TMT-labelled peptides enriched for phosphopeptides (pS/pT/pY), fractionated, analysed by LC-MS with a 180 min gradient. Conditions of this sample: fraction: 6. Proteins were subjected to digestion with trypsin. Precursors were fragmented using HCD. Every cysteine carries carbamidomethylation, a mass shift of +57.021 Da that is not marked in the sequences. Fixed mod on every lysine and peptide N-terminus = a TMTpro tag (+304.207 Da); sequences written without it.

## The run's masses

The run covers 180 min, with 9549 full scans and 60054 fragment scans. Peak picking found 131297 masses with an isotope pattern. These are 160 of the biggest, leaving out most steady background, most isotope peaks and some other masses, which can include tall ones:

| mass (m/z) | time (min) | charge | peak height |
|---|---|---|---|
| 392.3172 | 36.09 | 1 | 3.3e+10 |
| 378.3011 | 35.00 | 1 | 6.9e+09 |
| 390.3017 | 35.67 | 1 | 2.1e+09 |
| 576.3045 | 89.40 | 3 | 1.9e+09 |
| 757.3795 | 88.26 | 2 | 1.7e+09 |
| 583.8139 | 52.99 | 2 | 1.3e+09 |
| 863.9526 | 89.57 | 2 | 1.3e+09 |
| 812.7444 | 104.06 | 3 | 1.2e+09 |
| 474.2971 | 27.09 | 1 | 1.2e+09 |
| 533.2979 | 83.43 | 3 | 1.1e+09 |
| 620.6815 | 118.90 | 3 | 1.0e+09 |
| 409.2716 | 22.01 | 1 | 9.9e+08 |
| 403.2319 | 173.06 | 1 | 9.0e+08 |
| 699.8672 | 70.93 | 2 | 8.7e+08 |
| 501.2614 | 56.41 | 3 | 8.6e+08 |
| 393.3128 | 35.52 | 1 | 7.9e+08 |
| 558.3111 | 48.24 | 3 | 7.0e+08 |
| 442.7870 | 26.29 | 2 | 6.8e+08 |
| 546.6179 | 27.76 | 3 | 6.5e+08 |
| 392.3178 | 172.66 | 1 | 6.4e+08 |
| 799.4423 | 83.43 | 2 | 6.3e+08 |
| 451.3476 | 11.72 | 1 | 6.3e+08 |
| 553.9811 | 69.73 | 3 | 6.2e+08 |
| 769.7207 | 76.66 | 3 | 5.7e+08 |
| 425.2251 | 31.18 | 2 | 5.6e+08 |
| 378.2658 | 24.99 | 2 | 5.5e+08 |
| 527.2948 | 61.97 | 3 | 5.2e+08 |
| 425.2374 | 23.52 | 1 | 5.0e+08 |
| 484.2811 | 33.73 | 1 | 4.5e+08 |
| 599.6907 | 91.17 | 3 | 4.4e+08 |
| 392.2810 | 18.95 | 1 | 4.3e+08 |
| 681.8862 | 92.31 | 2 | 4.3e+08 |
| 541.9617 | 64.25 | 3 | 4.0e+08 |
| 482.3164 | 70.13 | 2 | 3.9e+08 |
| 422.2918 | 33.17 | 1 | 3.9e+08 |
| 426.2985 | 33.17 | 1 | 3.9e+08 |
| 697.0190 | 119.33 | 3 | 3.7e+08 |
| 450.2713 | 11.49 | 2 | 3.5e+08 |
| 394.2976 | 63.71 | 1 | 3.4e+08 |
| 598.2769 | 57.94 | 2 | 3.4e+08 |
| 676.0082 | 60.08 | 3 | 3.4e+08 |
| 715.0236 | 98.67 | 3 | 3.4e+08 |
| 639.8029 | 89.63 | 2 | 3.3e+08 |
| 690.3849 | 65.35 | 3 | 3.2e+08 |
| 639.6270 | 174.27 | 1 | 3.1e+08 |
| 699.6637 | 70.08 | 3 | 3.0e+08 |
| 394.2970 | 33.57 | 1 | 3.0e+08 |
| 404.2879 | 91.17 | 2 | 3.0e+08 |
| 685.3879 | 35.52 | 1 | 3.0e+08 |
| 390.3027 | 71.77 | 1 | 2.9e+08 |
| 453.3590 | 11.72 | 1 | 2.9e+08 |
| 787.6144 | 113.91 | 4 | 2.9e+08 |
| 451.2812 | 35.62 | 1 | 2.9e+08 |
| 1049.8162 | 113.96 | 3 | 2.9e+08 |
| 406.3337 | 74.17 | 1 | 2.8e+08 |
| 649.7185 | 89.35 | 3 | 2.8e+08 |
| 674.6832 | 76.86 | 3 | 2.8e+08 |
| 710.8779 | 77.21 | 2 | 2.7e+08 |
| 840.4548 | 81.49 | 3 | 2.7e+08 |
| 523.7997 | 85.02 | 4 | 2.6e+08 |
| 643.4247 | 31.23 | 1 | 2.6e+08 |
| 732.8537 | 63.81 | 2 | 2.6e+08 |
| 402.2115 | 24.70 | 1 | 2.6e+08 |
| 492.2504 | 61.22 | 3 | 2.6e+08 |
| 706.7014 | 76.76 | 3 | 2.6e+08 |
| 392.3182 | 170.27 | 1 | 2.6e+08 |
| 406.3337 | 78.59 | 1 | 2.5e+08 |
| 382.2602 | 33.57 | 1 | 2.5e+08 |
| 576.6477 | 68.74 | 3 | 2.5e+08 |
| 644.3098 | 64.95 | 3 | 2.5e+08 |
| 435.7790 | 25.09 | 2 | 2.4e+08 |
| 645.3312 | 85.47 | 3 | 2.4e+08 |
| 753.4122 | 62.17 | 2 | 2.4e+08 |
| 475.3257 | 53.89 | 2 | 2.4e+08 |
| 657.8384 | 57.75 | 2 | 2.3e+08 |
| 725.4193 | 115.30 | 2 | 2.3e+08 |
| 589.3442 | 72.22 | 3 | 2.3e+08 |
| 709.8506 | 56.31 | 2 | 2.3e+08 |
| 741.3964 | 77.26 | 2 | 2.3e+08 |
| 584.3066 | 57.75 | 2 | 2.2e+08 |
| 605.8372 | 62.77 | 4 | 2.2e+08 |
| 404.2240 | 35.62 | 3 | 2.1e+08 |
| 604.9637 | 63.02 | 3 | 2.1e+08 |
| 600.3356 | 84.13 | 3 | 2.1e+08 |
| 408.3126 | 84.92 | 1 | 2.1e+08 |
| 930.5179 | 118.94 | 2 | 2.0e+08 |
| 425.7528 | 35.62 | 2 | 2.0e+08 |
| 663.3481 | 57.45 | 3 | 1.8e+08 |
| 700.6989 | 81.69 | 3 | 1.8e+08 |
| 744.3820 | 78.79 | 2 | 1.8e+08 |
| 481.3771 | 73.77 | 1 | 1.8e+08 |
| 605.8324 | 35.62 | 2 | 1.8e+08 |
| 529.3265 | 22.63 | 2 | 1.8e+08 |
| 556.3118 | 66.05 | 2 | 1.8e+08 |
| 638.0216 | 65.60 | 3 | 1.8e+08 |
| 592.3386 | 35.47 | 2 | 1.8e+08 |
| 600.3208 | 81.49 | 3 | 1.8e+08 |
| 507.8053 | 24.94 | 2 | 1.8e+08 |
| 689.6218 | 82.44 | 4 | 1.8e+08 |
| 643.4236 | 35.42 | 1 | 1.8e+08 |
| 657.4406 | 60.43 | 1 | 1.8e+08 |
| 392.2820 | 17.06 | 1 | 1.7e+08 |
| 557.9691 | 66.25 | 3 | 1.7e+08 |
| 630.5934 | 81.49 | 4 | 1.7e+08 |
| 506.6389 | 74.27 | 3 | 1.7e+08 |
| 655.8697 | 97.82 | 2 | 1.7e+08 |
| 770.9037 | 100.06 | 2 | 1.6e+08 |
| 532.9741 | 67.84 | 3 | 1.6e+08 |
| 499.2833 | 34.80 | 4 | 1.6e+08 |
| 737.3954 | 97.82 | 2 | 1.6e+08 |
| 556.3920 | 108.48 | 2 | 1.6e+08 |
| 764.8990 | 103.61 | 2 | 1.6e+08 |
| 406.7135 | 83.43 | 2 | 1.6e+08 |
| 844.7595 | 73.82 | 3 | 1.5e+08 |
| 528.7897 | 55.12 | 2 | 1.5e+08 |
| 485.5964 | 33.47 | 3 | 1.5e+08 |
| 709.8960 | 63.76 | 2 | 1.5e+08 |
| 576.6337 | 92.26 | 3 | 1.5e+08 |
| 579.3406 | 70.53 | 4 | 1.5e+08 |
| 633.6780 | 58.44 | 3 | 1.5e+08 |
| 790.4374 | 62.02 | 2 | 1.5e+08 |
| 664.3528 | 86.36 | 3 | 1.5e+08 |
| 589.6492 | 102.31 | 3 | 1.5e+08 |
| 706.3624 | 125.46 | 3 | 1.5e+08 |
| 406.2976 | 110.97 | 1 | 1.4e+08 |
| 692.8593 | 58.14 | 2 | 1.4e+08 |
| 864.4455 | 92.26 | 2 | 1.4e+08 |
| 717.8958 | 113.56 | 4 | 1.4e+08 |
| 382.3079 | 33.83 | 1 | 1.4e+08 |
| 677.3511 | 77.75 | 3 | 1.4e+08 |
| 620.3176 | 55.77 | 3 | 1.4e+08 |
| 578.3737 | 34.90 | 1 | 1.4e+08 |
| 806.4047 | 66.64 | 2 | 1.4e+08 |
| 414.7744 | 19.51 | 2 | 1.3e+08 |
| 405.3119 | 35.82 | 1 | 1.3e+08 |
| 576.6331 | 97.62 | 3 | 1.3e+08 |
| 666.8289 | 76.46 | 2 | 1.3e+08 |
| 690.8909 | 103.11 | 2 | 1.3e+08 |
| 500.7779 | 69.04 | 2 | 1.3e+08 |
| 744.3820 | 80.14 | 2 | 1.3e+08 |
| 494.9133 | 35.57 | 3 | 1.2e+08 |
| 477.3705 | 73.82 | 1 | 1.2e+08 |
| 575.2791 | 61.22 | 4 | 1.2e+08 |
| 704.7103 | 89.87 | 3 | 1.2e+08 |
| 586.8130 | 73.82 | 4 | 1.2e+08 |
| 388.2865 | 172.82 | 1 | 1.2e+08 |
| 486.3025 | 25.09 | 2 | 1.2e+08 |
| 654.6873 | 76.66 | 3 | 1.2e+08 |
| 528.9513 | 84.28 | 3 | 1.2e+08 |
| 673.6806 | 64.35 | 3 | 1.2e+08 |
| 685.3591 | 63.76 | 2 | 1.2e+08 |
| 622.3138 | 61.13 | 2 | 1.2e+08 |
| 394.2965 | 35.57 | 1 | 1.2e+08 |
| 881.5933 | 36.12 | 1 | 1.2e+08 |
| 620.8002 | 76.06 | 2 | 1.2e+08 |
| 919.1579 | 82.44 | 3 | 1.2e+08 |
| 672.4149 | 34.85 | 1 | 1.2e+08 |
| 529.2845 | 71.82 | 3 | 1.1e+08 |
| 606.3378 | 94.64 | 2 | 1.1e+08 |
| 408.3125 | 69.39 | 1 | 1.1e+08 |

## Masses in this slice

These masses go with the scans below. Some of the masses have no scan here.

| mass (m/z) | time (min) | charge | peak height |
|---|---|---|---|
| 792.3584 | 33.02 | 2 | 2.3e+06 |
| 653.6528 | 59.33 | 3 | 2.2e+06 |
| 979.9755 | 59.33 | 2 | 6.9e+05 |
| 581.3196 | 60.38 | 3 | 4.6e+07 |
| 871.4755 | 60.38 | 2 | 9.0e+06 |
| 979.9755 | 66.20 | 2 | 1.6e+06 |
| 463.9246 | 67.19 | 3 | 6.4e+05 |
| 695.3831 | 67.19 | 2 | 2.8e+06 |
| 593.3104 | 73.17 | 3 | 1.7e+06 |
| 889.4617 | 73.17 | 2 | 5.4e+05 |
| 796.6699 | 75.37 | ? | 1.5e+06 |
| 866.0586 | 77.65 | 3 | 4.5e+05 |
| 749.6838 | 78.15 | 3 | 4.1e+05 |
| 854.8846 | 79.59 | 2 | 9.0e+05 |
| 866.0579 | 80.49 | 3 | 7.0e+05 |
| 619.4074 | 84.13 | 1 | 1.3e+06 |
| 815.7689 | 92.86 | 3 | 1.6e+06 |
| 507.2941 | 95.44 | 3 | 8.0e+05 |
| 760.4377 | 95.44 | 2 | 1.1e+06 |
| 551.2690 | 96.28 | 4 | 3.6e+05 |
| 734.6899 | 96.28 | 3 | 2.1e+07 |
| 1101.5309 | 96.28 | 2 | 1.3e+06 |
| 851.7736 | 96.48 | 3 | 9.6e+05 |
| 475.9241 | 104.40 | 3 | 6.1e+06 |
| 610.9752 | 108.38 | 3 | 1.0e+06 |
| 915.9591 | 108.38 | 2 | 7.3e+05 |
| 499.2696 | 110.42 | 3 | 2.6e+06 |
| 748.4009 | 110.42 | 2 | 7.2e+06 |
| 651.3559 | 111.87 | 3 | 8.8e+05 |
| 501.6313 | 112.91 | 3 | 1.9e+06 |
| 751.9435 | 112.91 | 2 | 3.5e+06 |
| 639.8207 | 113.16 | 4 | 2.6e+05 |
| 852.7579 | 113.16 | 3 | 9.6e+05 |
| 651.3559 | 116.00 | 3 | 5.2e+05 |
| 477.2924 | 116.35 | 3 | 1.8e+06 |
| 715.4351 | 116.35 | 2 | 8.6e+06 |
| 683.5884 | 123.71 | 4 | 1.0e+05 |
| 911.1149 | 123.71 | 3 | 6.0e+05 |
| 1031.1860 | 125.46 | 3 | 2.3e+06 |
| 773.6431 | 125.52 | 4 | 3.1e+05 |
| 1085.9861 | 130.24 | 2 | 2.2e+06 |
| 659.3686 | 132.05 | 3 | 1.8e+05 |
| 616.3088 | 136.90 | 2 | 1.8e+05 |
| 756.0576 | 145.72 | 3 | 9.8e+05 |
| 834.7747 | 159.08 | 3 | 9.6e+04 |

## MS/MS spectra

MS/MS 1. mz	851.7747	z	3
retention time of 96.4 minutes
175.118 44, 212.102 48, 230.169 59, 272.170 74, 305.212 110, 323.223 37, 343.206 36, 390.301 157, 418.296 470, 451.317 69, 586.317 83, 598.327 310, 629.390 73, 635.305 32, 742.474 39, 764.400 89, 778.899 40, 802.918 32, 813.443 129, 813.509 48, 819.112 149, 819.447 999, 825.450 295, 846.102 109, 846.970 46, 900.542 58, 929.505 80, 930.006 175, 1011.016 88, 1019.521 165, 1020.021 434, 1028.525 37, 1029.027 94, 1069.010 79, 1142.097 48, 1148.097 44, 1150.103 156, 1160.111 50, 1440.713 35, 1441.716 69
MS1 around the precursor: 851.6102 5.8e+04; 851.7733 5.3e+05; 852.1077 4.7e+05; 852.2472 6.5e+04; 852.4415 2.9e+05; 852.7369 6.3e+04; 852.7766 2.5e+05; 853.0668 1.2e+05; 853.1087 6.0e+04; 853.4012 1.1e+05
Peaks accounted for: 175.118: y1 | 272.170: y2 | 343.206: y3 | 598.327: y6 | 635.305: y12++ | 418.296: b1 | 629.390: b3 | 742.474: b4 | 813.509: b5 | 900.542: b6 | 764.400: y8-H3PO4 | 586.317: y12-H3PO4++ | 1019.521: y21-H3PO4++ | 929.505: b16-H3PO4++ | 390.301: a1 | 819.112: prec-H3PO4+++ | 846.102: prec-NH3+++ | 305.212: intact tag | 930.006: b16-H3PO4++ 13C
Matches: {"LPNLASPSAEGPPRPS[Phospho]PGTAPR": "98%"}

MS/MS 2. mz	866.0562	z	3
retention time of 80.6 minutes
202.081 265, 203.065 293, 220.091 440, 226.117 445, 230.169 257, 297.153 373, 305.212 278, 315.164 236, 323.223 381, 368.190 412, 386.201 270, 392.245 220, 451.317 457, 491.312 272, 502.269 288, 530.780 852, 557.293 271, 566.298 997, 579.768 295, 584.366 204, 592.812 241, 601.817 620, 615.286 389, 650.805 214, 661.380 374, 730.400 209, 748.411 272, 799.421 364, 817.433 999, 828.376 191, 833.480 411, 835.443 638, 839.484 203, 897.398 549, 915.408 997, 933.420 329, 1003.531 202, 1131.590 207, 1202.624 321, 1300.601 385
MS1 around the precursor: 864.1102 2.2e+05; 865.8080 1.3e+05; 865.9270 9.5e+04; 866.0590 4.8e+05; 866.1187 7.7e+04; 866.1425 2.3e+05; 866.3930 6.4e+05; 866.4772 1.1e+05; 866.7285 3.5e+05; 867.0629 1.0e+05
Peaks accounted for: 220.091: y2 | 392.245: b1 | 491.312: b2 | 933.420: b6 | 1300.601: b11 | 202.081: y2-H2O | 203.065: y2-NH3 | 661.380: b4-H3PO4 | 748.411: b5-H3PO4 | 828.376: b5-H2O | 835.443: b6-H3PO4 | 915.408: b6-H2O | 1003.531: b8-H3PO4 | 1131.590: b10-H3PO4 | 1202.624: b11-H3PO4 | 226.117: int. PAG | 297.153: int. PAGA | 368.190: int. PAGAA | 305.212: intact tag
Matches: {"SVS[Phospho]TSSPAGAAIASTSGASNNSSSN": "60%", "SVST[Phospho]SSPAGAAIASTSGASNNSSSN": "15%", "SVSTS[Phospho]SPAGAAIASTSGASNNSSSN": "10%"}
Same sequence; the site is what is uncertain.

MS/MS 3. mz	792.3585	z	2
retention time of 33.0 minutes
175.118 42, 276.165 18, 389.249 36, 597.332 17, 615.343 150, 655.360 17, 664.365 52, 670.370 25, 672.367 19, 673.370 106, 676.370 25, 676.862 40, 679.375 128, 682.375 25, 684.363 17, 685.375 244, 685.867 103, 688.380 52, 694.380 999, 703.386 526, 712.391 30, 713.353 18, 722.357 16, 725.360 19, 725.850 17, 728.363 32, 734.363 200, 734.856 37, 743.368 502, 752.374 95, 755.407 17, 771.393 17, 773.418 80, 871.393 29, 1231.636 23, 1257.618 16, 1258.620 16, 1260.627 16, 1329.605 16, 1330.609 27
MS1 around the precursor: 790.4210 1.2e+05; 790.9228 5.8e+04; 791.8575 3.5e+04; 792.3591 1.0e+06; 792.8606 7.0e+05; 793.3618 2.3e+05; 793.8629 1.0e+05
Peaks accounted for: 175.118: y1 | 276.165: y2 | 389.249: y3 | 615.343: y5 | 597.332: y5-H2O | 684.363: y6-H3PO4 | 771.393: y7-H3PO4 | 871.393: b5-H3PO4 | 743.368: prec-H3PO4++
Matches: {"S[Phospho]SRSS[Phospho]PELTR": "55%", "SS[Phospho]RSS[Phospho]PELTR": "25%"}
Same sequence; the site is what is uncertain.

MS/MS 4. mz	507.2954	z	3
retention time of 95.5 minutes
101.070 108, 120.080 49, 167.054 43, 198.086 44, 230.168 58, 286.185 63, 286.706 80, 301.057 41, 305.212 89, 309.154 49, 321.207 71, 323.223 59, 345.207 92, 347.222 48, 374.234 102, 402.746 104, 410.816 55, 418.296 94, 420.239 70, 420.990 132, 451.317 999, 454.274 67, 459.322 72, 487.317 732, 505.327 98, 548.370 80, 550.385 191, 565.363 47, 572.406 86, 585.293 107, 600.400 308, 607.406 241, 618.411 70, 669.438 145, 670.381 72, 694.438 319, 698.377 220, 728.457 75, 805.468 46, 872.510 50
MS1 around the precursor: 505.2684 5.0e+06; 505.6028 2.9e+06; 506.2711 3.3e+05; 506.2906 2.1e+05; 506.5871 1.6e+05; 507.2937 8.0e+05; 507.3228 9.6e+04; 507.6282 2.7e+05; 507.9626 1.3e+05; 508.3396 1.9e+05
Peaks accounted for: 451.317: y1 | 550.385: y2 | 607.406: y3 | 694.438: y4 | 585.293: b2 | 698.377: b3 | 805.468: y5-NH3 | 402.746: y5-H2O++ | 487.317: b2-H3PO4 | 600.400: b3-H3PO4 | 728.457: b4-H3PO4 | 872.510: b6-H3PO4 | 670.381: a3 | 101.070: Imm-Q | 305.212: intact tag
Matches: {"S[Phospho]LLQSGVK": "99%"}

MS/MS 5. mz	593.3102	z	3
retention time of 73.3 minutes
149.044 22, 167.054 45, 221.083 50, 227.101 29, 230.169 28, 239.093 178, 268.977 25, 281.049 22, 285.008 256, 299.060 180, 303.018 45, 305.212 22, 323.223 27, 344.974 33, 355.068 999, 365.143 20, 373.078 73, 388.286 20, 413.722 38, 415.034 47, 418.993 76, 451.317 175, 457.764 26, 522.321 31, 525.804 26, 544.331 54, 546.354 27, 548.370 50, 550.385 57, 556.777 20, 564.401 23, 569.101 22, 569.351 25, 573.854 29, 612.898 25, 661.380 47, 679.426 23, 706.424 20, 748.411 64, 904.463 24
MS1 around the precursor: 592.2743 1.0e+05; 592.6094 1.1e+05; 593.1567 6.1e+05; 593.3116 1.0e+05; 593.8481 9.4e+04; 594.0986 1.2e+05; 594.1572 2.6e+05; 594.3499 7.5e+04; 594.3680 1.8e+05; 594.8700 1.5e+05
Peaks accounted for: 451.317: y1 | 550.385: y2 | 679.426: y3 | 546.354: b3 | 661.380: b4 | 748.411: b5 | 904.463: b7-H3PO4 | 305.212: intact tag
Matches: {"AGIDSSS[Phospho]PEVK": "70%", "AGIDSS[Phospho]SPEVK": "20%"}
Same sequence; the site is what is uncertain.

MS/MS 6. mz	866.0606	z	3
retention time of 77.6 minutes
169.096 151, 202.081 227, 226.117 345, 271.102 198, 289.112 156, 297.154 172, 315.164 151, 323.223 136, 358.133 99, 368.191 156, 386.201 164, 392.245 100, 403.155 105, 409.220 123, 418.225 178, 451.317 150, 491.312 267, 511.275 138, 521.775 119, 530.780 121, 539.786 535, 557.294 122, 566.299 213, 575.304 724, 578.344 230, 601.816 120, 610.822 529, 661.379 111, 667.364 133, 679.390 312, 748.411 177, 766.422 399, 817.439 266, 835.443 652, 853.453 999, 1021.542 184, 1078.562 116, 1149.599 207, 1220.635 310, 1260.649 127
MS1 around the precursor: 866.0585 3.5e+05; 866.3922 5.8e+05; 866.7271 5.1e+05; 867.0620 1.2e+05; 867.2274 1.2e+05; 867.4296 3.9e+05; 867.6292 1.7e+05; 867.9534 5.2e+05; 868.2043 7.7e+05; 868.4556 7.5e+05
Peaks accounted for: 392.245: b1 | 491.312: b2 | 578.344: b3 | 679.390: b4 | 766.422: b5 | 853.453: b6 | 1021.542: b8 | 1078.562: b9 | 1149.599: b10 | 1220.635: b11 | 202.081: y2-H3PO4 | 289.112: y3-H3PO4 | 661.379: b4-H2O | 748.411: b5-H2O | 835.443: b6-H2O | 169.096: int. PA | 226.117: int. PAG | 297.154: int. PAGA | 368.191: int. PAGAA | 403.155: int. SNNS
Matches: {"SVSTSSPAGAAIASTSGASNNSSS[Phospho]N": "80%", "SVSTSSPAGAAIASTSGASNNSS[Phospho]SN": "10%"}
Same sequence; the site is what is uncertain.

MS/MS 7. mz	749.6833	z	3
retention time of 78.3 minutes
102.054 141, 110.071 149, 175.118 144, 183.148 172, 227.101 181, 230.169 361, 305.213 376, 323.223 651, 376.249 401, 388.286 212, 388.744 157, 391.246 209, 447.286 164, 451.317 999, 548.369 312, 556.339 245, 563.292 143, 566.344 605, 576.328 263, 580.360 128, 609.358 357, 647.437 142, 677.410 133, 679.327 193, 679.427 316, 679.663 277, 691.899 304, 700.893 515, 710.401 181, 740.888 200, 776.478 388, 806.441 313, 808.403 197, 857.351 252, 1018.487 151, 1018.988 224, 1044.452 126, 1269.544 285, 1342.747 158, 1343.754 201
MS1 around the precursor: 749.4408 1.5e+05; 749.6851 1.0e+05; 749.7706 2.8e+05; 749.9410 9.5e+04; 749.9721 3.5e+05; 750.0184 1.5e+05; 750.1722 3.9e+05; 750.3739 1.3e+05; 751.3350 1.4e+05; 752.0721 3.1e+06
Peaks accounted for: 175.118: y1 | 857.351: y7 | 1269.544: y11 | 376.249: b1 | 556.339: b3-H3PO4 | 102.054: Imm-E | 305.213: intact tag
Matches: {"APT[Phospho]PGVAPESVGSSYQCR": "85%"}

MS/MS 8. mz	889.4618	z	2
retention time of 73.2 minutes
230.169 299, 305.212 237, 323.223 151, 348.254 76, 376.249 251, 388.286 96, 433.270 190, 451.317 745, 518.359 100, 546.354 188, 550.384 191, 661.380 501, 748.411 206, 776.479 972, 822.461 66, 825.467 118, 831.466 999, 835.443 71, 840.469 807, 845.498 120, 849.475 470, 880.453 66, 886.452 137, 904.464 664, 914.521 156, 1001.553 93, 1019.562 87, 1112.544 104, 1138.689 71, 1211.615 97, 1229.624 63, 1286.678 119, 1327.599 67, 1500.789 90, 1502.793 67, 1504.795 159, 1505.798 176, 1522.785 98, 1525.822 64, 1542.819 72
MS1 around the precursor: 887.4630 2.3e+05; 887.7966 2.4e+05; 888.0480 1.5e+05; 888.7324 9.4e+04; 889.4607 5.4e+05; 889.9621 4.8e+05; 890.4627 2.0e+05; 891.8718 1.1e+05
Peaks accounted for: 451.317: y1 | 550.384: y2 | 776.479: y4 | 376.249: b1 | 433.270: b2 | 546.354: b3 | 661.380: b4 | 748.411: b5 | 835.443: b6 | 1327.599: b10 | 845.498: y5-H3PO4 | 1019.562: y7-H3PO4 | 904.464: b7-H3PO4 | 1229.624: b10-H3PO4 | 348.254: a1 | 518.359: a3 | 840.469: prec-H3PO4++ | 880.453: prec-H2O++ | 305.212: intact tag
Matches: {"AGIDSSS[Phospho]PEVK": "99%"}

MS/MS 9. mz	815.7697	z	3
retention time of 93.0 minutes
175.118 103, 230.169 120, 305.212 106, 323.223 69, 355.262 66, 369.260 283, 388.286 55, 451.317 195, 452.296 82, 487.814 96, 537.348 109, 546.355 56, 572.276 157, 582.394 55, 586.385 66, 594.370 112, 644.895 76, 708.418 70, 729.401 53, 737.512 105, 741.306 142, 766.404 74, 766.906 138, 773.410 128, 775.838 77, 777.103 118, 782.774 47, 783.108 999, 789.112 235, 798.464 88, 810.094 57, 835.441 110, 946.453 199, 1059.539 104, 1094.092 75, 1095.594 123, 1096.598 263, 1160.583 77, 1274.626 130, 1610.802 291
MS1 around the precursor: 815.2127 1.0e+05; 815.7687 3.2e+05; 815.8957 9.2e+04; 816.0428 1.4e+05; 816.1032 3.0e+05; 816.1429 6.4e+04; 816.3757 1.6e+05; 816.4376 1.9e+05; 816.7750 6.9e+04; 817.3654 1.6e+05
Peaks accounted for: 175.118: y1 | 572.276: y5 | 946.453: y9 | 1059.539: y10 | 1160.583: y11 | 1274.626: y12 | 737.512: b1 | 369.260: b1++ | 1610.802: y16-H3PO4 | 452.296: b3-H3PO4++ | 487.814: b4-H3PO4++ | 537.348: b5-H3PO4++ | 594.370: b6-H3PO4++ | 644.895: b7-H3PO4++ | 783.108: prec-H3PO4+++ | 810.094: prec-NH3+++ | 305.212: intact tag
Matches: {"KPS[Phospho]AVNTLSSSLPQGDR": "99%"}

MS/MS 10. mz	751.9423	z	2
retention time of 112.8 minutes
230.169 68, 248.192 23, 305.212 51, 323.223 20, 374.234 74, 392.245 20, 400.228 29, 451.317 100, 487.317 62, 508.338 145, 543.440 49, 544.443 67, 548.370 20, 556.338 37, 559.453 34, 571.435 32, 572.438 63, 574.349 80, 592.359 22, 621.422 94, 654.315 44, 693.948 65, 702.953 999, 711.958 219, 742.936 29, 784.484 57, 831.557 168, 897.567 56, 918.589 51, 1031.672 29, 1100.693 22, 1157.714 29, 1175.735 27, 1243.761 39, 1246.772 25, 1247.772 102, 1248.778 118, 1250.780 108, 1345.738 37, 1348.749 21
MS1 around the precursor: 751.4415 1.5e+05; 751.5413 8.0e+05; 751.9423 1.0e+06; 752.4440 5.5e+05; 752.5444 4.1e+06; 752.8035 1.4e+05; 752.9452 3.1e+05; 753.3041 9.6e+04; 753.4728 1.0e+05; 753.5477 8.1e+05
Peaks accounted for: 451.317: y1 | 508.338: y2 | 621.422: y3 | 831.557: y5 | 918.589: y6 | 1031.672: y7 | 487.317: b2-H3PO4 | 574.349: b3-H3PO4 | 654.315: b3-H2O | 784.484: b5-H3PO4 | 897.567: b6-H3PO4 | 702.953: prec-H3PO4++ | 742.936: prec-H2O++ | 305.212: intact tag
Matches: {"S[Phospho]LSPIIGK": "98%"}

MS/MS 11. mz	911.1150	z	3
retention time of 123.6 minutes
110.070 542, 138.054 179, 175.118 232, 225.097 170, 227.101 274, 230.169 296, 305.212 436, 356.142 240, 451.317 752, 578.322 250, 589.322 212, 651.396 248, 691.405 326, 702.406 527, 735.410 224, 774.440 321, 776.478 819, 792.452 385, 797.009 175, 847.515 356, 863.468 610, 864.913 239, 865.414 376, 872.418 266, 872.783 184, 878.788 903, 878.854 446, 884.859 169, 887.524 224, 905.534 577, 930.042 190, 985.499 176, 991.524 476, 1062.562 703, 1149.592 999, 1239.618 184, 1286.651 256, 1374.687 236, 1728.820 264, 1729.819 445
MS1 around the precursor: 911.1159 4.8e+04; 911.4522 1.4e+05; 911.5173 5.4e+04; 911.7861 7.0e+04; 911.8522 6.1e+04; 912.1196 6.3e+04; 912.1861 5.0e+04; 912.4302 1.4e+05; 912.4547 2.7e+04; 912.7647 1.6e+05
Peaks accounted for: 175.118: y1 | 735.410: y6 | 863.468: y8 | 991.524: y9 | 1062.562: y10 | 1149.592: y11 | 1286.651: y12 | 1728.820: y16 | 864.913: y16++ | 578.322: b3-H3PO4 | 691.405: b4-H3PO4 | 792.452: b5-H3PO4 | 872.418: b5-H2O | 905.534: b6-H3PO4 | 985.499: b6-H2O | 225.097: int. SH | 227.101: int. PE | 356.142: int. PEE | 110.070: Imm-H | 305.212: intact tag | 865.414: y16++ 13C | 1729.819: y16 13C
Matches: {"FGS[Phospho]LTLPEESHSAQGASVVFQR": "95%"}

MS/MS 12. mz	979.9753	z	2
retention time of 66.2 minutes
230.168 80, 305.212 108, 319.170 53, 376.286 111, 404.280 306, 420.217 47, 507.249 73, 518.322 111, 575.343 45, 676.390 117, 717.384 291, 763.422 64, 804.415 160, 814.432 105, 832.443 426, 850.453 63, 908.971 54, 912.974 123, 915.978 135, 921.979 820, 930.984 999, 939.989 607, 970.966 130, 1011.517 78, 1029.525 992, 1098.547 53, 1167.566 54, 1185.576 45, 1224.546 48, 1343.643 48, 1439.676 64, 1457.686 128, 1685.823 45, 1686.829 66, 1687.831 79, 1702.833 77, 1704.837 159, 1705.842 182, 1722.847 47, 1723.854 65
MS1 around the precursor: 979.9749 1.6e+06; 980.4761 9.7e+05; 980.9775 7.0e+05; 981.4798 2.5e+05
Peaks accounted for: none
Matches: unidentified

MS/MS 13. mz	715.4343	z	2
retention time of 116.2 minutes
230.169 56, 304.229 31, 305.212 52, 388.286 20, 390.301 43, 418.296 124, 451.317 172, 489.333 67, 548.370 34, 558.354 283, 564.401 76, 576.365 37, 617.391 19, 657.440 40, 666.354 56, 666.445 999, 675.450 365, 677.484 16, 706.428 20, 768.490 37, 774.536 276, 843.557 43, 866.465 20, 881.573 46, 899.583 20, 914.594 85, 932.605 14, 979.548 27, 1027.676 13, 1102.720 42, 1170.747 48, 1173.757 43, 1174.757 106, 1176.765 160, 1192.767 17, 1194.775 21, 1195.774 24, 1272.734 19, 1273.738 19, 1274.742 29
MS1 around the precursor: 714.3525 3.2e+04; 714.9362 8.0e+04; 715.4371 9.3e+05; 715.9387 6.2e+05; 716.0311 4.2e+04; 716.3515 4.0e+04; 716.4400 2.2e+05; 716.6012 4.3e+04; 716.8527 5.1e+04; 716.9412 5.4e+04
Peaks accounted for: 451.317: y1 | 564.401: y2 | 677.484: y3 | 774.536: y4 | 418.296: b1 | 489.333: b2 | 866.465: b5 | 979.548: b6 | 843.557: y5-H3PO4 | 914.594: y6-H3PO4 | 558.354: b3-H3PO4 | 768.490: b5-H3PO4 | 881.573: b6-H3PO4 | 390.301: a1 | 666.445: prec-H3PO4++ | 706.428: prec-H2O++ | 305.212: intact tag
Matches: {"LAS[Phospho]PLLK": "99%"}

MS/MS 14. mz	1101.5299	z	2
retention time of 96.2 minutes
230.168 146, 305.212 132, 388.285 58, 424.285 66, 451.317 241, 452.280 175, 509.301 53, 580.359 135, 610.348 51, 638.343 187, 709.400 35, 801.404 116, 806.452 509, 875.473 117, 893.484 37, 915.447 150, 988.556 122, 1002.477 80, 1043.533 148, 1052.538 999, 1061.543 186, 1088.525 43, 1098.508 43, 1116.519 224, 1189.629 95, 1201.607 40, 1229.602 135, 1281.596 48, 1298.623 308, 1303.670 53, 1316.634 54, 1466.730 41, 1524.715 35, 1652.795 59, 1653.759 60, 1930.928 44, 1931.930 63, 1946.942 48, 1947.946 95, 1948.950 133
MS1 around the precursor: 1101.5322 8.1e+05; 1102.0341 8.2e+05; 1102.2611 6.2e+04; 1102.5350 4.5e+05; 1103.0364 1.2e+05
Peaks accounted for: 451.317: y1 | 580.359: y2 | 709.400: y3 | 806.452: y4 | 452.280: b1 | 509.301: b2 | 638.343: b3 | 801.404: b4 | 915.447: b5 | 1002.477: b6 | 1116.519: b7 | 1229.602: b8 | 875.473: y5-H3PO4 | 988.556: y6-H3PO4 | 1189.629: y8-H3PO4 | 1303.670: y9-H3PO4 | 1466.730: y10-H3PO4 | 1652.795: y12-H3PO4 | 1098.508: b7-H2O | 1298.623: b9-H3PO4 | 1524.715: b11-H3PO4 | 1653.759: b12-H3PO4 | 424.285: a1 | 610.348: a3 | 1088.525: a7 | 1201.607: a8 | 1052.538: prec-H3PO4++ | 305.212: intact tag
Matches: {"FGEYNSNIS[Phospho]PEEK": "99%"}

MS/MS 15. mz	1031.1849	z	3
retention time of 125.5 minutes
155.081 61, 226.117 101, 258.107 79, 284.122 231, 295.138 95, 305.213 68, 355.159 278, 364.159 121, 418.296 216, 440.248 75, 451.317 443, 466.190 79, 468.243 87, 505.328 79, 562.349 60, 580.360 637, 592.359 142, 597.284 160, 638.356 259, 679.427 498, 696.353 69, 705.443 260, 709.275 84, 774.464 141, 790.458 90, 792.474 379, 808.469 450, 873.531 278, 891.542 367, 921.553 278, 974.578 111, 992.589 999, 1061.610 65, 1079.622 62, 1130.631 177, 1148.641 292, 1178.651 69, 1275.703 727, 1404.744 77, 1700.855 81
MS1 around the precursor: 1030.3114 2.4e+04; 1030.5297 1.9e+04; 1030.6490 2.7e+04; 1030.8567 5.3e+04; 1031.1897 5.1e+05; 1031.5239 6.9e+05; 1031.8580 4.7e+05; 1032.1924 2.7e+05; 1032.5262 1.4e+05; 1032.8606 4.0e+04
Peaks accounted for: 451.317: y1 | 580.360: y2 | 679.427: y3 | 808.469: y4 | 921.553: y5 | 1178.651: y8 | 1275.703: y9 | 638.356: y9++ | 1404.744: y10 | 418.296: b1 | 505.328: b2 | 592.359: b3 | 705.443: b4 | 792.474: b5 | 891.542: b6 | 992.589: b7 | 1079.622: b8 | 562.349: y2-H2O | 790.458: y4-H2O | 774.464: b5-H2O | 873.531: b6-H2O | 974.578: b7-H2O | 1061.610: b8-H2O | 1148.641: b9-H2O | 155.081: int. PG | 226.117: int. PQ | 258.107: int. GEA | 284.122: int. EPG | 355.159: int. PGEA | 468.243: int. PGEAL | 597.284: int. PGEALE | 305.213: intact tag
Matches: {"ISSLSVTSSPQS[Phospho]EEPGEALEVEK": "90%"}

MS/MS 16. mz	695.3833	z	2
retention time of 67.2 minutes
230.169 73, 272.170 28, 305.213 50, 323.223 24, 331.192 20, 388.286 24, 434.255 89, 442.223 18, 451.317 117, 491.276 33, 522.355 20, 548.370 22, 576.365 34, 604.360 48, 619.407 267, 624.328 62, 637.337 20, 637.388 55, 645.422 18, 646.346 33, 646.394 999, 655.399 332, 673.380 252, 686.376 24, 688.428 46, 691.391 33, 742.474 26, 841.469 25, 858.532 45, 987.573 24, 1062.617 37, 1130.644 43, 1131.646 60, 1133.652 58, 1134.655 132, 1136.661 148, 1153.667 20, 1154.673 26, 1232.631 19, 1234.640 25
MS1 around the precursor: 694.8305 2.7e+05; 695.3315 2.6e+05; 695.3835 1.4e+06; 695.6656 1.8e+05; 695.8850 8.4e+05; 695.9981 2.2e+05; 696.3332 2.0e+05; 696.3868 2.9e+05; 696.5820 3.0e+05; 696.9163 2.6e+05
Peaks accounted for: 451.317: y1 | 522.355: y2 | 619.407: y3 | 434.255: b1 | 491.276: b2 | 604.360: b3 | 688.428: y4-H3PO4 | 858.532: y6-H3PO4 | 673.380: b4-H3PO4 | 841.469: b6-H3PO4 | 576.365: a3 | 646.394: prec-H3PO4++ | 686.376: prec-H2O++ | 305.213: intact tag
Matches: {"EGLS[Phospho]PAK": "99%"}

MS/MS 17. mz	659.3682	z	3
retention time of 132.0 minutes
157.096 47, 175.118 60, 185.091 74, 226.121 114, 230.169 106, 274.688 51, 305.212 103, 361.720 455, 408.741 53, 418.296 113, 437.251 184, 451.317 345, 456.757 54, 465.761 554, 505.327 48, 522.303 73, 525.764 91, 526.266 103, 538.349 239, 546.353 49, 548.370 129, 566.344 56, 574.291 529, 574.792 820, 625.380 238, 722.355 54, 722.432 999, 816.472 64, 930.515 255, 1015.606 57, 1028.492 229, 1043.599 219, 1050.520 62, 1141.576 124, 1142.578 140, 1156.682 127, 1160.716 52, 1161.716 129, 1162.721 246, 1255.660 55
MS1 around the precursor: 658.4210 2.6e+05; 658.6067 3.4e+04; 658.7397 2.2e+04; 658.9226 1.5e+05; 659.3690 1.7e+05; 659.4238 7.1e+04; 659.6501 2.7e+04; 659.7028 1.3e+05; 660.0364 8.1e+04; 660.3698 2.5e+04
Peaks accounted for: 451.317: y1 | 538.349: y2 | 625.380: y3 | 722.432: y4 | 361.720: y4++ | 418.296: b1 | 505.327: b2 | 1028.492: b7 | 1141.576: b8 | 816.472: b5-H3PO4 | 930.515: b7-H3PO4 | 1043.599: b8-H3PO4 | 1156.682: b9-H3PO4 | 157.096: int. PS-CO | 185.091: int. PS | 305.212: intact tag | 1142.578: b8 13C
Matches: {"LSLS[Phospho]EGGLIPSSK": "90%"}

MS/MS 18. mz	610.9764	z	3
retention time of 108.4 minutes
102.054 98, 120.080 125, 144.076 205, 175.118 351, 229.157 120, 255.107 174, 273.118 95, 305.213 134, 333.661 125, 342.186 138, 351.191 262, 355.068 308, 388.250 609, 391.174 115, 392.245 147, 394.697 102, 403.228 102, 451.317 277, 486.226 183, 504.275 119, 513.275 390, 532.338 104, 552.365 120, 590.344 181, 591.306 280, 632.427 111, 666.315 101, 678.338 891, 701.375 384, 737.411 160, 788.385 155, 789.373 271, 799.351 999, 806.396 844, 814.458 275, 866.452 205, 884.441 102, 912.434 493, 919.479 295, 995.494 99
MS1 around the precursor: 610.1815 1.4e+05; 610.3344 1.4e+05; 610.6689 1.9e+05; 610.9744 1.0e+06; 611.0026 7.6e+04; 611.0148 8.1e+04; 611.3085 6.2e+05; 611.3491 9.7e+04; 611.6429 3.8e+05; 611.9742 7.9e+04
Peaks accounted for: 175.118: y1 | 403.228: y3 | 504.275: y4 | 591.306: y5 | 678.338: y6 | 806.396: y7 | 919.479: y8 | 486.226: b1 | 799.351: b4 | 912.434: b5 | 273.118: y2-NH3 | 788.385: y7-H2O | 789.373: y7-NH3 | 394.697: y7-H2O++ | 666.315: b3-H2O | 701.375: b4-H3PO4 | 814.458: b5-H3PO4 | 884.441: a5 | 305.213: intact tag
Matches: {"T[Phospho]PTDLLQSSTLDR": "99%"}

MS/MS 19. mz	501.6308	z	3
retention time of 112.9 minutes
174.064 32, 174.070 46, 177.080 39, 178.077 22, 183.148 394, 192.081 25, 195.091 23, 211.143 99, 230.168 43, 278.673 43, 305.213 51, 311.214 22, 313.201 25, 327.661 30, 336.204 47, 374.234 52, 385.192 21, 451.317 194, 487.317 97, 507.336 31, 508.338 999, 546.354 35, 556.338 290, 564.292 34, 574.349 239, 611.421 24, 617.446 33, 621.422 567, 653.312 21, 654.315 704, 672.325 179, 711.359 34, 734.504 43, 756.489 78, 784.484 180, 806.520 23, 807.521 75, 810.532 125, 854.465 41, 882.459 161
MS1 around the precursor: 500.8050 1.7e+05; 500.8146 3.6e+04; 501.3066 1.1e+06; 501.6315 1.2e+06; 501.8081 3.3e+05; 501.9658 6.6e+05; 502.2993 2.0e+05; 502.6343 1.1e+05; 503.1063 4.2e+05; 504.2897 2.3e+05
The same neutral mass as scan 10, in a different charge state and at about the same time. The peaks in common include scan 10's y1, y2 and y3.
Peaks accounted for: 451.317: y1 | 508.338: y2 | 621.422: y3 | 311.214: y3++ | 734.504: y4 | 672.325: b3 | 882.459: b5 | 507.336: y7-H2O++ | 487.317: b2-H3PO4 | 574.349: b3-H3PO4 | 654.315: b3-H2O | 784.484: b5-H3PO4 | 854.465: a5 | 183.148: int. PI-CO | 211.143: int. PI | 305.213: intact tag
Matches: {"S[Phospho]LSPIIGK": "70%", "SLS[Phospho]PIIGK": "25%"}
Same sequence; the site is what is uncertain.

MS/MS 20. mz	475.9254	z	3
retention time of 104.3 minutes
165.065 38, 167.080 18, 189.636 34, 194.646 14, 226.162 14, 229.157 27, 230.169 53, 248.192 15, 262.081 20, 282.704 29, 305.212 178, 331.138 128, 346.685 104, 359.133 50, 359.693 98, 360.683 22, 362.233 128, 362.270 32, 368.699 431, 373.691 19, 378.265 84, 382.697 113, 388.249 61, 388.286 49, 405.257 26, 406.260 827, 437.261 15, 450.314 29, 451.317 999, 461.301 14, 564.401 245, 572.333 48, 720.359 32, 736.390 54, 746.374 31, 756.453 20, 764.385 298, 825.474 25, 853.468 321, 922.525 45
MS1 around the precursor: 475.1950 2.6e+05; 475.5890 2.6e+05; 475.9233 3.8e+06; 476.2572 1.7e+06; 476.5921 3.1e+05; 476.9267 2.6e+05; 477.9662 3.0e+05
Peaks accounted for: none
Matches: no reliable match

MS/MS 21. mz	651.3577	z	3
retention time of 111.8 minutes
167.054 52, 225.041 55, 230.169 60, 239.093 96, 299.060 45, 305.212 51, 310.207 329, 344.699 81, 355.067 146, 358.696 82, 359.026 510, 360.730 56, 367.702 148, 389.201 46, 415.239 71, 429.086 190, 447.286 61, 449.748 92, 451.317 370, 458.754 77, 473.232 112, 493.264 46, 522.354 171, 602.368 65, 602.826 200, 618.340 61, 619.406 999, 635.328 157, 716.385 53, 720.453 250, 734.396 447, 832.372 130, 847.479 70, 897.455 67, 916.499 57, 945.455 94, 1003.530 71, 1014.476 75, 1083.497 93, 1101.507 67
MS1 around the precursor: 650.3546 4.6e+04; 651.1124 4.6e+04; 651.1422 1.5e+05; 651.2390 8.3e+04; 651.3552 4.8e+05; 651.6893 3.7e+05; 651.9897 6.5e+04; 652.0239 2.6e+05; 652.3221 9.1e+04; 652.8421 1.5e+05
Peaks accounted for: 451.317: y1 | 522.354: y2 | 619.406: y3 | 310.207: y3++ | 720.453: y4 | 360.730: y4++ | 832.372: b5 | 945.455: b6 | 635.328: b4-H3PO4 | 734.396: b5-H3PO4 | 847.479: b6-H3PO4 | 1014.476: b7-H2O | 1101.507: b8-H2O | 389.201: int. SSLT | 305.212: intact tag
Matches: {"SSS[Phospho]SVLSSLTPAK": "30%", "SSSS[Phospho]VLSSLTPAK": "25%", "SS[Phospho]SSVLSSLTPAK": "20%", "S[Phospho]SSSVLSSLTPAK": "20%"}
Same sequence; the site is what is uncertain.

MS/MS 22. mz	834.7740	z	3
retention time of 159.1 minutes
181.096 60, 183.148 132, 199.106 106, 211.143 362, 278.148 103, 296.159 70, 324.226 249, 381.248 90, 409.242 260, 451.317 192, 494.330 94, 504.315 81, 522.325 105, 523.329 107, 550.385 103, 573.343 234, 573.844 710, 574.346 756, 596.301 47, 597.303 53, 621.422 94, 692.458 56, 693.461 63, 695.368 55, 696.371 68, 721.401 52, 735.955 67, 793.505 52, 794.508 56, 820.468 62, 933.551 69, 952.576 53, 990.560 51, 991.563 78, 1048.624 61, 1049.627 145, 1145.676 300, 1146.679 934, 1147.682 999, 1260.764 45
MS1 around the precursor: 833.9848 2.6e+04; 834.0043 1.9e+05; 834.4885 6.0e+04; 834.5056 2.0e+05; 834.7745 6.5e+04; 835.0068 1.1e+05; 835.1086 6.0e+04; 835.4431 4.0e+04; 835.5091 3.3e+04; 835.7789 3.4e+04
Peaks accounted for: none
Matches: {"TFGGGGGGARSNLNIGAAGHRNR isolated at M+1": "20%", "SSLEVLPSQVY[Phospho]SLVGSSPLR": "10%", "SSLEVLPSQVYSLVGSS[Phospho]PLR": "5%", "SSLEVLPSQVYS[Phospho]LVGSSPLR": "5%"}

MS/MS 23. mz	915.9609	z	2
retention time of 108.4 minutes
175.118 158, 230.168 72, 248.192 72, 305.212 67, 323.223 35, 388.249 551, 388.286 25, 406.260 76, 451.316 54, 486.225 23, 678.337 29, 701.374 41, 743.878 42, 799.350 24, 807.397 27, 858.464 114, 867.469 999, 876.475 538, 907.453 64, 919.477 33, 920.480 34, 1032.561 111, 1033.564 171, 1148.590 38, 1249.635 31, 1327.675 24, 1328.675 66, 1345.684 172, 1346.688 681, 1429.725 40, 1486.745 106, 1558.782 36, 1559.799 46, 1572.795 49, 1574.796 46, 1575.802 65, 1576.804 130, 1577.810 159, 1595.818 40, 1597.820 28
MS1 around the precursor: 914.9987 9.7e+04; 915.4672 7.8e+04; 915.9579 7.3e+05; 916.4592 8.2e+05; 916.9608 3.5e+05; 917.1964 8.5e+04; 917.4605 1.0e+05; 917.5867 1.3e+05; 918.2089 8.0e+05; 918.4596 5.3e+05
The same neutral mass as scan 18, in a different charge state and at about the same time. Recurring here: that scan's b1, b4, y1, y6 and y8.
Peaks accounted for: 175.118: y1 | 678.337: y6 | 919.477: y8 | 1032.561: y9 | 1345.684: y12 | 486.225: b1 | 799.350: b4 | 1327.675: y12-H2O | 701.374: b4-H3PO4 | 305.212: intact tag | 920.480: y8 13C
Matches: {"T[Phospho]PTDLLQSSTLDR": "85%"}

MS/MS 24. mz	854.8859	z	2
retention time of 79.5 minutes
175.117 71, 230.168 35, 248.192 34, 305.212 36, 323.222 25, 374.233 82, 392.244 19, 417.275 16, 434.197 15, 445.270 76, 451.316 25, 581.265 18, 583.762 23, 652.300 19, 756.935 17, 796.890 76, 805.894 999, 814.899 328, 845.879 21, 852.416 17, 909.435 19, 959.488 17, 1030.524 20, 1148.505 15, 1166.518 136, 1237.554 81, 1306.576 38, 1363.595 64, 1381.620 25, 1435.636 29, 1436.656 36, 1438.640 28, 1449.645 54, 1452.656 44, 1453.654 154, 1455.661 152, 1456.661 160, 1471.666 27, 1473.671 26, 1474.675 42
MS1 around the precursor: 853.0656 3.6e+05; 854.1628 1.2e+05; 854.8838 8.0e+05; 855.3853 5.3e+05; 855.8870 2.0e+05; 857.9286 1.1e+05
Peaks accounted for: 175.117: y1 | 434.197: y4 | 581.265: y5 | 652.300: y6 | 852.416: y8 | 909.435: y9 | 1166.518: y11 | 583.762: y11++ | 1237.554: y12 | 1148.505: y11-H2O | 445.270: b2-H3PO4 | 959.488: b7-H3PO4 | 1030.524: b8-H3PO4 | 805.894: prec-H3PO4++ | 845.879: prec-H2O++ | 305.212: intact tag
Matches: {"S[Phospho]APCGSLAFSGDR": "98%"}

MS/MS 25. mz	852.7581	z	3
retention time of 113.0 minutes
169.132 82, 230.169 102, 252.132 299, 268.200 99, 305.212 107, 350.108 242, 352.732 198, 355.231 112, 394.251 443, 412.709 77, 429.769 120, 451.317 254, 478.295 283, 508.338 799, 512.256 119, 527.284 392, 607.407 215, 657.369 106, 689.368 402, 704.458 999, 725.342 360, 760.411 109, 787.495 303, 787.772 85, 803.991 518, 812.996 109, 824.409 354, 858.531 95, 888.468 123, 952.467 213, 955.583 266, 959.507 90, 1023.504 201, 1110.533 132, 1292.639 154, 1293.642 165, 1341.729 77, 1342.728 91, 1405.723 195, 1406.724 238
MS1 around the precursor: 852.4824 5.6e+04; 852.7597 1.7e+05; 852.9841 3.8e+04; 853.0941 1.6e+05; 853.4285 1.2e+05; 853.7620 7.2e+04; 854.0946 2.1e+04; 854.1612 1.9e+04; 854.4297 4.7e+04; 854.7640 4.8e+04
Peaks accounted for: 451.317: y1 | 508.338: y2 | 607.407: y3 | 704.458: y4 | 352.732: y4++ | 527.284: y7++ | 725.342: b4 | 824.409: b5 | 952.467: b6 | 1023.504: b7 | 1110.533: b8 | 787.495: y5-H3PO4 | 394.251: y5-H3PO4++ | 858.531: y6-H3PO4 | 429.769: y6-H3PO4++ | 955.583: y7-H3PO4 | 478.295: y7-H3PO4++ | 760.411: b5-CH4SO | 888.468: b6-CH4SO | 959.507: b7-CH4SO | 1292.639: b10-H3PO4 | 1405.723: b11-H3PO4 | 350.108: int. PAT[Phospho] | 305.212: intact tag | 1293.642: b10-H3PO4 13C | 1406.724: b11-H3PO4 13C
Matches: {"M[Oxidation]DSAVQASLS[Phospho]LPAT[Phospho]PVGK": "95%"}

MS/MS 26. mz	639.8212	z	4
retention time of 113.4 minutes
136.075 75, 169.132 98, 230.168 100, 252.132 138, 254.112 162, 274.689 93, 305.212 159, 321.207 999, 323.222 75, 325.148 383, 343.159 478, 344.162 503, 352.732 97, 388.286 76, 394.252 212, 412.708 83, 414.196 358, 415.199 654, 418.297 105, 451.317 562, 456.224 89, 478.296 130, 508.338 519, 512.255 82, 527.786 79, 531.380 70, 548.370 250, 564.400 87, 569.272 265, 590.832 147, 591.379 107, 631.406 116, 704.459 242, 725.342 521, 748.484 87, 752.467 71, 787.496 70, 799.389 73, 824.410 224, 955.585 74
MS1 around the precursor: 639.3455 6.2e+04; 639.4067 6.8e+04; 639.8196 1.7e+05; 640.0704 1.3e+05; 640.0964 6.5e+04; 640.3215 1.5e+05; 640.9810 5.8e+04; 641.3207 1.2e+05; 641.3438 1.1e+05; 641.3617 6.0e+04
Same neutral mass as scan 25, at another charge and at about the same time. A modification may sit on another residue here, which would move the fragments between the two sites. Shared peaks include that scan's b4, b5, y1, y2, y4 and y4++.
Peaks accounted for: 451.317: y1 | 508.338: y2 | 704.459: y4 | 352.732: y4++ | 725.342: b4 | 824.410: b5 | 787.496: y5-H3PO4 | 394.252: y5-H3PO4++ | 955.585: y7-H3PO4 | 478.296: y7-H3PO4++ | 305.212: intact tag
Matches: {"M[Oxidation]DSAVQAS[Phospho]LSLPAT[Phospho]PVGK": "50%", "M[Oxidation]DSAVQASLS[Phospho]LPAT[Phospho]PVGK": "35%"}
Same sequence; the site is what is uncertain.

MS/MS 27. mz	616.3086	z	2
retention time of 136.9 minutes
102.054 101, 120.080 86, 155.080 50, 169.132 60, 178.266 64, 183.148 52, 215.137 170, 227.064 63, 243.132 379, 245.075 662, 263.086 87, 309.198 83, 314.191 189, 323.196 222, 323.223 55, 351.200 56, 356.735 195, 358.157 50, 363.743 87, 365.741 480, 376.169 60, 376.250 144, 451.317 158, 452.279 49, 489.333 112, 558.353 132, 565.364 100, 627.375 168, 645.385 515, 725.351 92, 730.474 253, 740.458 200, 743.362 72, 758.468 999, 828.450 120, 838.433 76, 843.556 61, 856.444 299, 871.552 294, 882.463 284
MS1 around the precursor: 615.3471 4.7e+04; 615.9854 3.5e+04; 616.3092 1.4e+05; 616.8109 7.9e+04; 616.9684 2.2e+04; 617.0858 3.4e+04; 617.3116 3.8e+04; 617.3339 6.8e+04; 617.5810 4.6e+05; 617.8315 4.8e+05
Peaks accounted for: 263.086: y2 | 376.169: y3 | 376.250: b1 | 489.333: b2 | 743.362: b4 | 856.444: b5 | 245.075: y2-H2O | 358.157: y3-H2O | 558.353: b3-H3PO4 | 645.385: b4-H3PO4 | 725.351: b4-H2O | 758.468: b5-H3PO4 | 838.433: b5-H2O | 871.552: b6-H3PO4 | 828.450: a5 | 215.137: int. LE-CO | 243.132: int. LE | 102.054: Imm-E
Matches: {"ALS[Phospho]SILED": "98%"}

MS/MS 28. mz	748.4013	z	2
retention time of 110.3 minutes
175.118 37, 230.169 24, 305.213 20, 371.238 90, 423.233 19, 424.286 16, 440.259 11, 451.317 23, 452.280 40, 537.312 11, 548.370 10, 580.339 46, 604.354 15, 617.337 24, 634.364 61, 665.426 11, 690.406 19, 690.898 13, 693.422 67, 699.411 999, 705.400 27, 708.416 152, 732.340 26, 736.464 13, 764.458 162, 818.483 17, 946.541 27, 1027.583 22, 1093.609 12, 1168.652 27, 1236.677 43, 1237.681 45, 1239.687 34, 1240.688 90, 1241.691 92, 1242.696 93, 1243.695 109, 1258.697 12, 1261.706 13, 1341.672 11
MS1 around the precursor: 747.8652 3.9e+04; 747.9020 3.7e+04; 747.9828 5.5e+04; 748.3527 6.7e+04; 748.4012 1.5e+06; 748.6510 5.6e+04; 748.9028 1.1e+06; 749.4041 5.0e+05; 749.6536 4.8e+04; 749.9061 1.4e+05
Peaks accounted for: 175.118: y1 | 371.238: y3 | 732.340: y6 | 452.280: b1 | 580.339: b2 | 693.422: b3 | 764.458: b4 | 440.259: y4-H3PO4 | 537.312: y5-H3PO4 | 634.364: y6-H3PO4 | 705.400: y7-H3PO4 | 818.483: y8-H3PO4 | 946.541: y9-H3PO4 | 1027.583: b7-H3PO4 | 424.286: a1 | 665.426: a3 | 736.464: a4 | 699.411: prec-H3PO4++ | 305.213: intact tag
Matches: {"FQLAPPS[Phospho]PVR": "99%"}

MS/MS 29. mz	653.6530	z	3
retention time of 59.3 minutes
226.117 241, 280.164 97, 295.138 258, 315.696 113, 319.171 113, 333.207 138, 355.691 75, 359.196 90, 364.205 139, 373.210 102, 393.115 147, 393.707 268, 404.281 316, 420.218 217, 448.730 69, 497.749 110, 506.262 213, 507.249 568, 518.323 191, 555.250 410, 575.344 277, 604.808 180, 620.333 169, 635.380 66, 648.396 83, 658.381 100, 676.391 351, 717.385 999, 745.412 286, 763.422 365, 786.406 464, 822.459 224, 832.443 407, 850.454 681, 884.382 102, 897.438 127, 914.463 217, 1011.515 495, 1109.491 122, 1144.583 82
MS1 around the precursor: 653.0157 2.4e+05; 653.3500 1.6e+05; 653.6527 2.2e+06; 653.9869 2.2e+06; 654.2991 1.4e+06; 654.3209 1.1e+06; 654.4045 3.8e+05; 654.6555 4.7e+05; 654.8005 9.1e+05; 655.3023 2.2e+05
Peaks accounted for: 319.171: y3 | 420.218: y4 | 507.249: y5 | 620.333: y6 | 717.385: y7 | 359.196: y7++ | 884.382: y8 | 1109.491: y10 | 555.250: y10++ | 404.281: b1 | 518.323: b2 | 575.344: b3 | 676.391: b4 | 763.422: b5 | 850.454: b6 | 786.406: y8-H3PO4 | 393.707: y8-H3PO4++ | 914.463: y9-H3PO4 | 1011.515: y10-H3PO4 | 506.262: y10-H3PO4++ | 658.381: b4-H2O | 745.412: b5-H2O | 832.443: b6-H2O | 1144.583: b9-H3PO4 | 648.396: a4 | 822.459: a6 | 226.117: int. PQ | 393.115: int. PQS[Phospho]
Matches: {"VNGTSSPQS[Phospho]PLSTSGR": "99%"}

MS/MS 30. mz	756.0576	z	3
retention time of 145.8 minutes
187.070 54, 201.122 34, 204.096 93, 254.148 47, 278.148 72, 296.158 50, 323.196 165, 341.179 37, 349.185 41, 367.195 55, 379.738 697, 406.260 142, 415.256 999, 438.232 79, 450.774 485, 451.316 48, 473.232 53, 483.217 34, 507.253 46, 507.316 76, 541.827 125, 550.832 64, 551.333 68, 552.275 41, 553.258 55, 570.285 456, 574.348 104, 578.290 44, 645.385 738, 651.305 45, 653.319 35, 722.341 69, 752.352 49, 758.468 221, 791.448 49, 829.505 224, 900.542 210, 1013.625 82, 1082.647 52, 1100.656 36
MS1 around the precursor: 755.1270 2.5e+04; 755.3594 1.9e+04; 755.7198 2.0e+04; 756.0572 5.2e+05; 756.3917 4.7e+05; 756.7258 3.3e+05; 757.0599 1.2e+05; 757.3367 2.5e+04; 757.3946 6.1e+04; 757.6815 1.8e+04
Peaks accounted for: 204.096: y2 | 473.232: y5 | 570.285: y6 | 406.260: b1 | 574.348: b3 | 645.385: b4 | 758.468: b5 | 829.505: b6 | 900.542: b7 | 1013.625: b8 | 1100.656: b9 | 187.070: y2-NH3 | 552.275: y6-H2O | 553.258: y6-NH3 | 653.319: y7-H3PO4 | 1082.647: b9-H2O | 201.122: int. LS | 278.148: int. PPT-H2O | 296.158: int. PPT | 341.179: int. PTAA | 367.195: int. PPTA | 438.232: int. PPTAA
Matches: {"TPAALAALSLTGSGT[Phospho]PPTAAN": "55%", "TPAALAALSLTGS[Phospho]GTPPTAAN": "20%", "TPAALAALSLT[Phospho]GSGTPPTAAN": "20%"}
Same sequence; the site is what is uncertain.

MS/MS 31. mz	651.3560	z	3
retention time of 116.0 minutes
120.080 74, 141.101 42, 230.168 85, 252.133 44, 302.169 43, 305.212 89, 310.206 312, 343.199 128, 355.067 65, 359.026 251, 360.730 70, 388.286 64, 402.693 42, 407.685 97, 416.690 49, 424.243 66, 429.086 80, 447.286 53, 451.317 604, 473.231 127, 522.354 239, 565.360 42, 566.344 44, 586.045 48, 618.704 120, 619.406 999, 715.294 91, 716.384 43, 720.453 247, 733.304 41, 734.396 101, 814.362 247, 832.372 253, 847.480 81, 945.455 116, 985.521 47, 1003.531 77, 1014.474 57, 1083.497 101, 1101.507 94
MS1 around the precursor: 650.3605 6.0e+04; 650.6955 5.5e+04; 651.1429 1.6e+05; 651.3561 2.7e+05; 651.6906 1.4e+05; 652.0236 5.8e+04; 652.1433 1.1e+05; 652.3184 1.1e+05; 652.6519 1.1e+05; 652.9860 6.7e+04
Peaks accounted for: 451.317: y1 | 522.354: y2 | 619.406: y3 | 310.206: y3++ | 720.453: y4 | 360.730: y4++ | 733.304: b4 | 832.372: b5 | 945.455: b6 | 715.294: b4-H2O | 734.396: b5-H3PO4 | 814.362: b5-H2O | 847.480: b6-H3PO4 | 1014.474: b7-H2O | 1101.507: b8-H2O | 302.169: int. SLT | 305.212: intact tag
Matches: {"SS[Phospho]SSVLSSLTPAK": "50%", "S[Phospho]SSSVLSSLTPAK": "25%", "SSS[Phospho]SVLSSLTPAK": "20%"}
Same sequence; the site is what is uncertain.

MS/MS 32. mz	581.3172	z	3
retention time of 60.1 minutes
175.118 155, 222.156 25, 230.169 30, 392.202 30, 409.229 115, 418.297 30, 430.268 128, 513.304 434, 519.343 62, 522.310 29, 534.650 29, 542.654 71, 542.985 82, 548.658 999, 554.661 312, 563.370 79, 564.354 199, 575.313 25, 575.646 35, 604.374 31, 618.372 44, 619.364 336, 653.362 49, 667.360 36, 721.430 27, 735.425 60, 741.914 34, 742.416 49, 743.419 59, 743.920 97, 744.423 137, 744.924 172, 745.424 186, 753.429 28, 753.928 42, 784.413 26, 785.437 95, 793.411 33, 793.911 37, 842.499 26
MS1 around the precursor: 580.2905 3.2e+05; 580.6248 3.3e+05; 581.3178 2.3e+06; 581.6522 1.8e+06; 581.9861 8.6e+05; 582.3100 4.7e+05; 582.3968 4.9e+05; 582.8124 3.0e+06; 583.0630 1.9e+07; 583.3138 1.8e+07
Peaks accounted for: 175.118: y1 | 409.229: y3 | 522.310: y4 | 619.364: y5 | 418.297: b1 | 519.343: b2 | 430.268: b5++ | 667.360: b9++ | 784.413: b11++ | 392.202: y3-NH3 | 785.437: y7-H3PO4 | 842.499: b5-NH3 | 513.304: b7-H3PO4++ | 618.372: b9-H3PO4++ | 735.425: b11-H3PO4++ | 548.658: prec-H3PO4+++ | 575.313: prec-H2O+++ | 575.646: prec-NH3+++
Matches: {"LTPSRPS[Phospho]PLPHR": "99%"}

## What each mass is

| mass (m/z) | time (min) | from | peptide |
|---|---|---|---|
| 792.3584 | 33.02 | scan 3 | S[Phospho]SRSS[Phospho]PELTR (uncertain) |
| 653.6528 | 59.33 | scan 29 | VNGTSSPQS[Phospho]PLSTSGR |
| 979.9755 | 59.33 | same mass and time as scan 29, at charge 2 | VNGTSSPQS[Phospho]PLSTSGR |
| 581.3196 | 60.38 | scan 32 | LTPSRPS[Phospho]PLPHR |
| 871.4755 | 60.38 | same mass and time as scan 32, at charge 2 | LTPSRPS[Phospho]PLPHR |
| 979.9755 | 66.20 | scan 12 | unassigned |
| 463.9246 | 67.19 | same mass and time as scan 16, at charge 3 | EGLS[Phospho]PAK |
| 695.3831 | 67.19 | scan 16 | EGLS[Phospho]PAK |
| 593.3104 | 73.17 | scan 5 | AGIDSSS[Phospho]PEVK (site uncertain) |
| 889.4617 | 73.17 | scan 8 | AGIDSSS[Phospho]PEVK |
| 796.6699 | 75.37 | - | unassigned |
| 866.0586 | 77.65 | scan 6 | SVSTSSPAGAAIASTSGASNNSSS[Phospho]N (site uncertain) |
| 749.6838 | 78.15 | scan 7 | APT[Phospho]PGVAPESVGSSYQCR |
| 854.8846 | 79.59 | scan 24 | S[Phospho]APCGSLAFSGDR |
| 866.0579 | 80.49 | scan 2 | SVS[Phospho]TSSPAGAAIASTSGASNNSSSN (site uncertain) |
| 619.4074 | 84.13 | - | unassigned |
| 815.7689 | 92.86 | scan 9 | KPS[Phospho]AVNTLSSSLPQGDR |
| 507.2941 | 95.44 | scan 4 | S[Phospho]LLQSGVK |
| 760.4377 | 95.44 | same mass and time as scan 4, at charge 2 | S[Phospho]LLQSGVK |
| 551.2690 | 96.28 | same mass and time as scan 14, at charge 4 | FGEYNSNIS[Phospho]PEEK |
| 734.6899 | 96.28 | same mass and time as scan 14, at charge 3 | FGEYNSNIS[Phospho]PEEK |
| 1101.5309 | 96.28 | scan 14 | FGEYNSNIS[Phospho]PEEK |
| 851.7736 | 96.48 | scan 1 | LPNLASPSAEGPPRPS[Phospho]PGTAPR |
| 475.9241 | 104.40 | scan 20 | unassigned |
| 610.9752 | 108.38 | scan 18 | T[Phospho]PTDLLQSSTLDR |
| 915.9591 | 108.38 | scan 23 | T[Phospho]PTDLLQSSTLDR |
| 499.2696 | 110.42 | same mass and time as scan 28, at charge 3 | FQLAPPS[Phospho]PVR |
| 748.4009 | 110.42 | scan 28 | FQLAPPS[Phospho]PVR |
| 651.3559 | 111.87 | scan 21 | SSS[Phospho]SVLSSLTPAK (site uncertain) |
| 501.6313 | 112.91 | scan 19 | S[Phospho]LSPIIGK (site uncertain) |
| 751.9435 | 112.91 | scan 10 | S[Phospho]LSPIIGK |
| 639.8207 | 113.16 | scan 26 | M[Oxidation]DSAVQAS[Phospho]LSLPAT[Phospho]PVGK (site uncertain) |
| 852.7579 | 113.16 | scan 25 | M[Oxidation]DSAVQASLS[Phospho]LPAT[Phospho]PVGK |
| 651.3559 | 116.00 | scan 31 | SS[Phospho]SSVLSSLTPAK (site uncertain) |
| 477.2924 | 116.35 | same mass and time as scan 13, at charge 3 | LAS[Phospho]PLLK |
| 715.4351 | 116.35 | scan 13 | LAS[Phospho]PLLK |
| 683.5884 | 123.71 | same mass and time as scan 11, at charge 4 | FGS[Phospho]LTLPEESHSAQGASVVFQR |
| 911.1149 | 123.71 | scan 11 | FGS[Phospho]LTLPEESHSAQGASVVFQR |
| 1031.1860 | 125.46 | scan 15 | ISSLSVTSSPQS[Phospho]EEPGEALEVEK |
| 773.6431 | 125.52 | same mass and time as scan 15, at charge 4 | ISSLSVTSSPQS[Phospho]EEPGEALEVEK |
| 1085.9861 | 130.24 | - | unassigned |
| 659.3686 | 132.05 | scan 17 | LSLS[Phospho]EGGLIPSSK |
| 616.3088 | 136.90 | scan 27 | ALS[Phospho]SILED |
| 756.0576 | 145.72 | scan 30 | TPAALAALSLTGSGT[Phospho]PPTAAN (site uncertain) |
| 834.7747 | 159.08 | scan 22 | TFGGGGGGARSNLNIGAAGHRNR isolated at M+1 (only a guess) |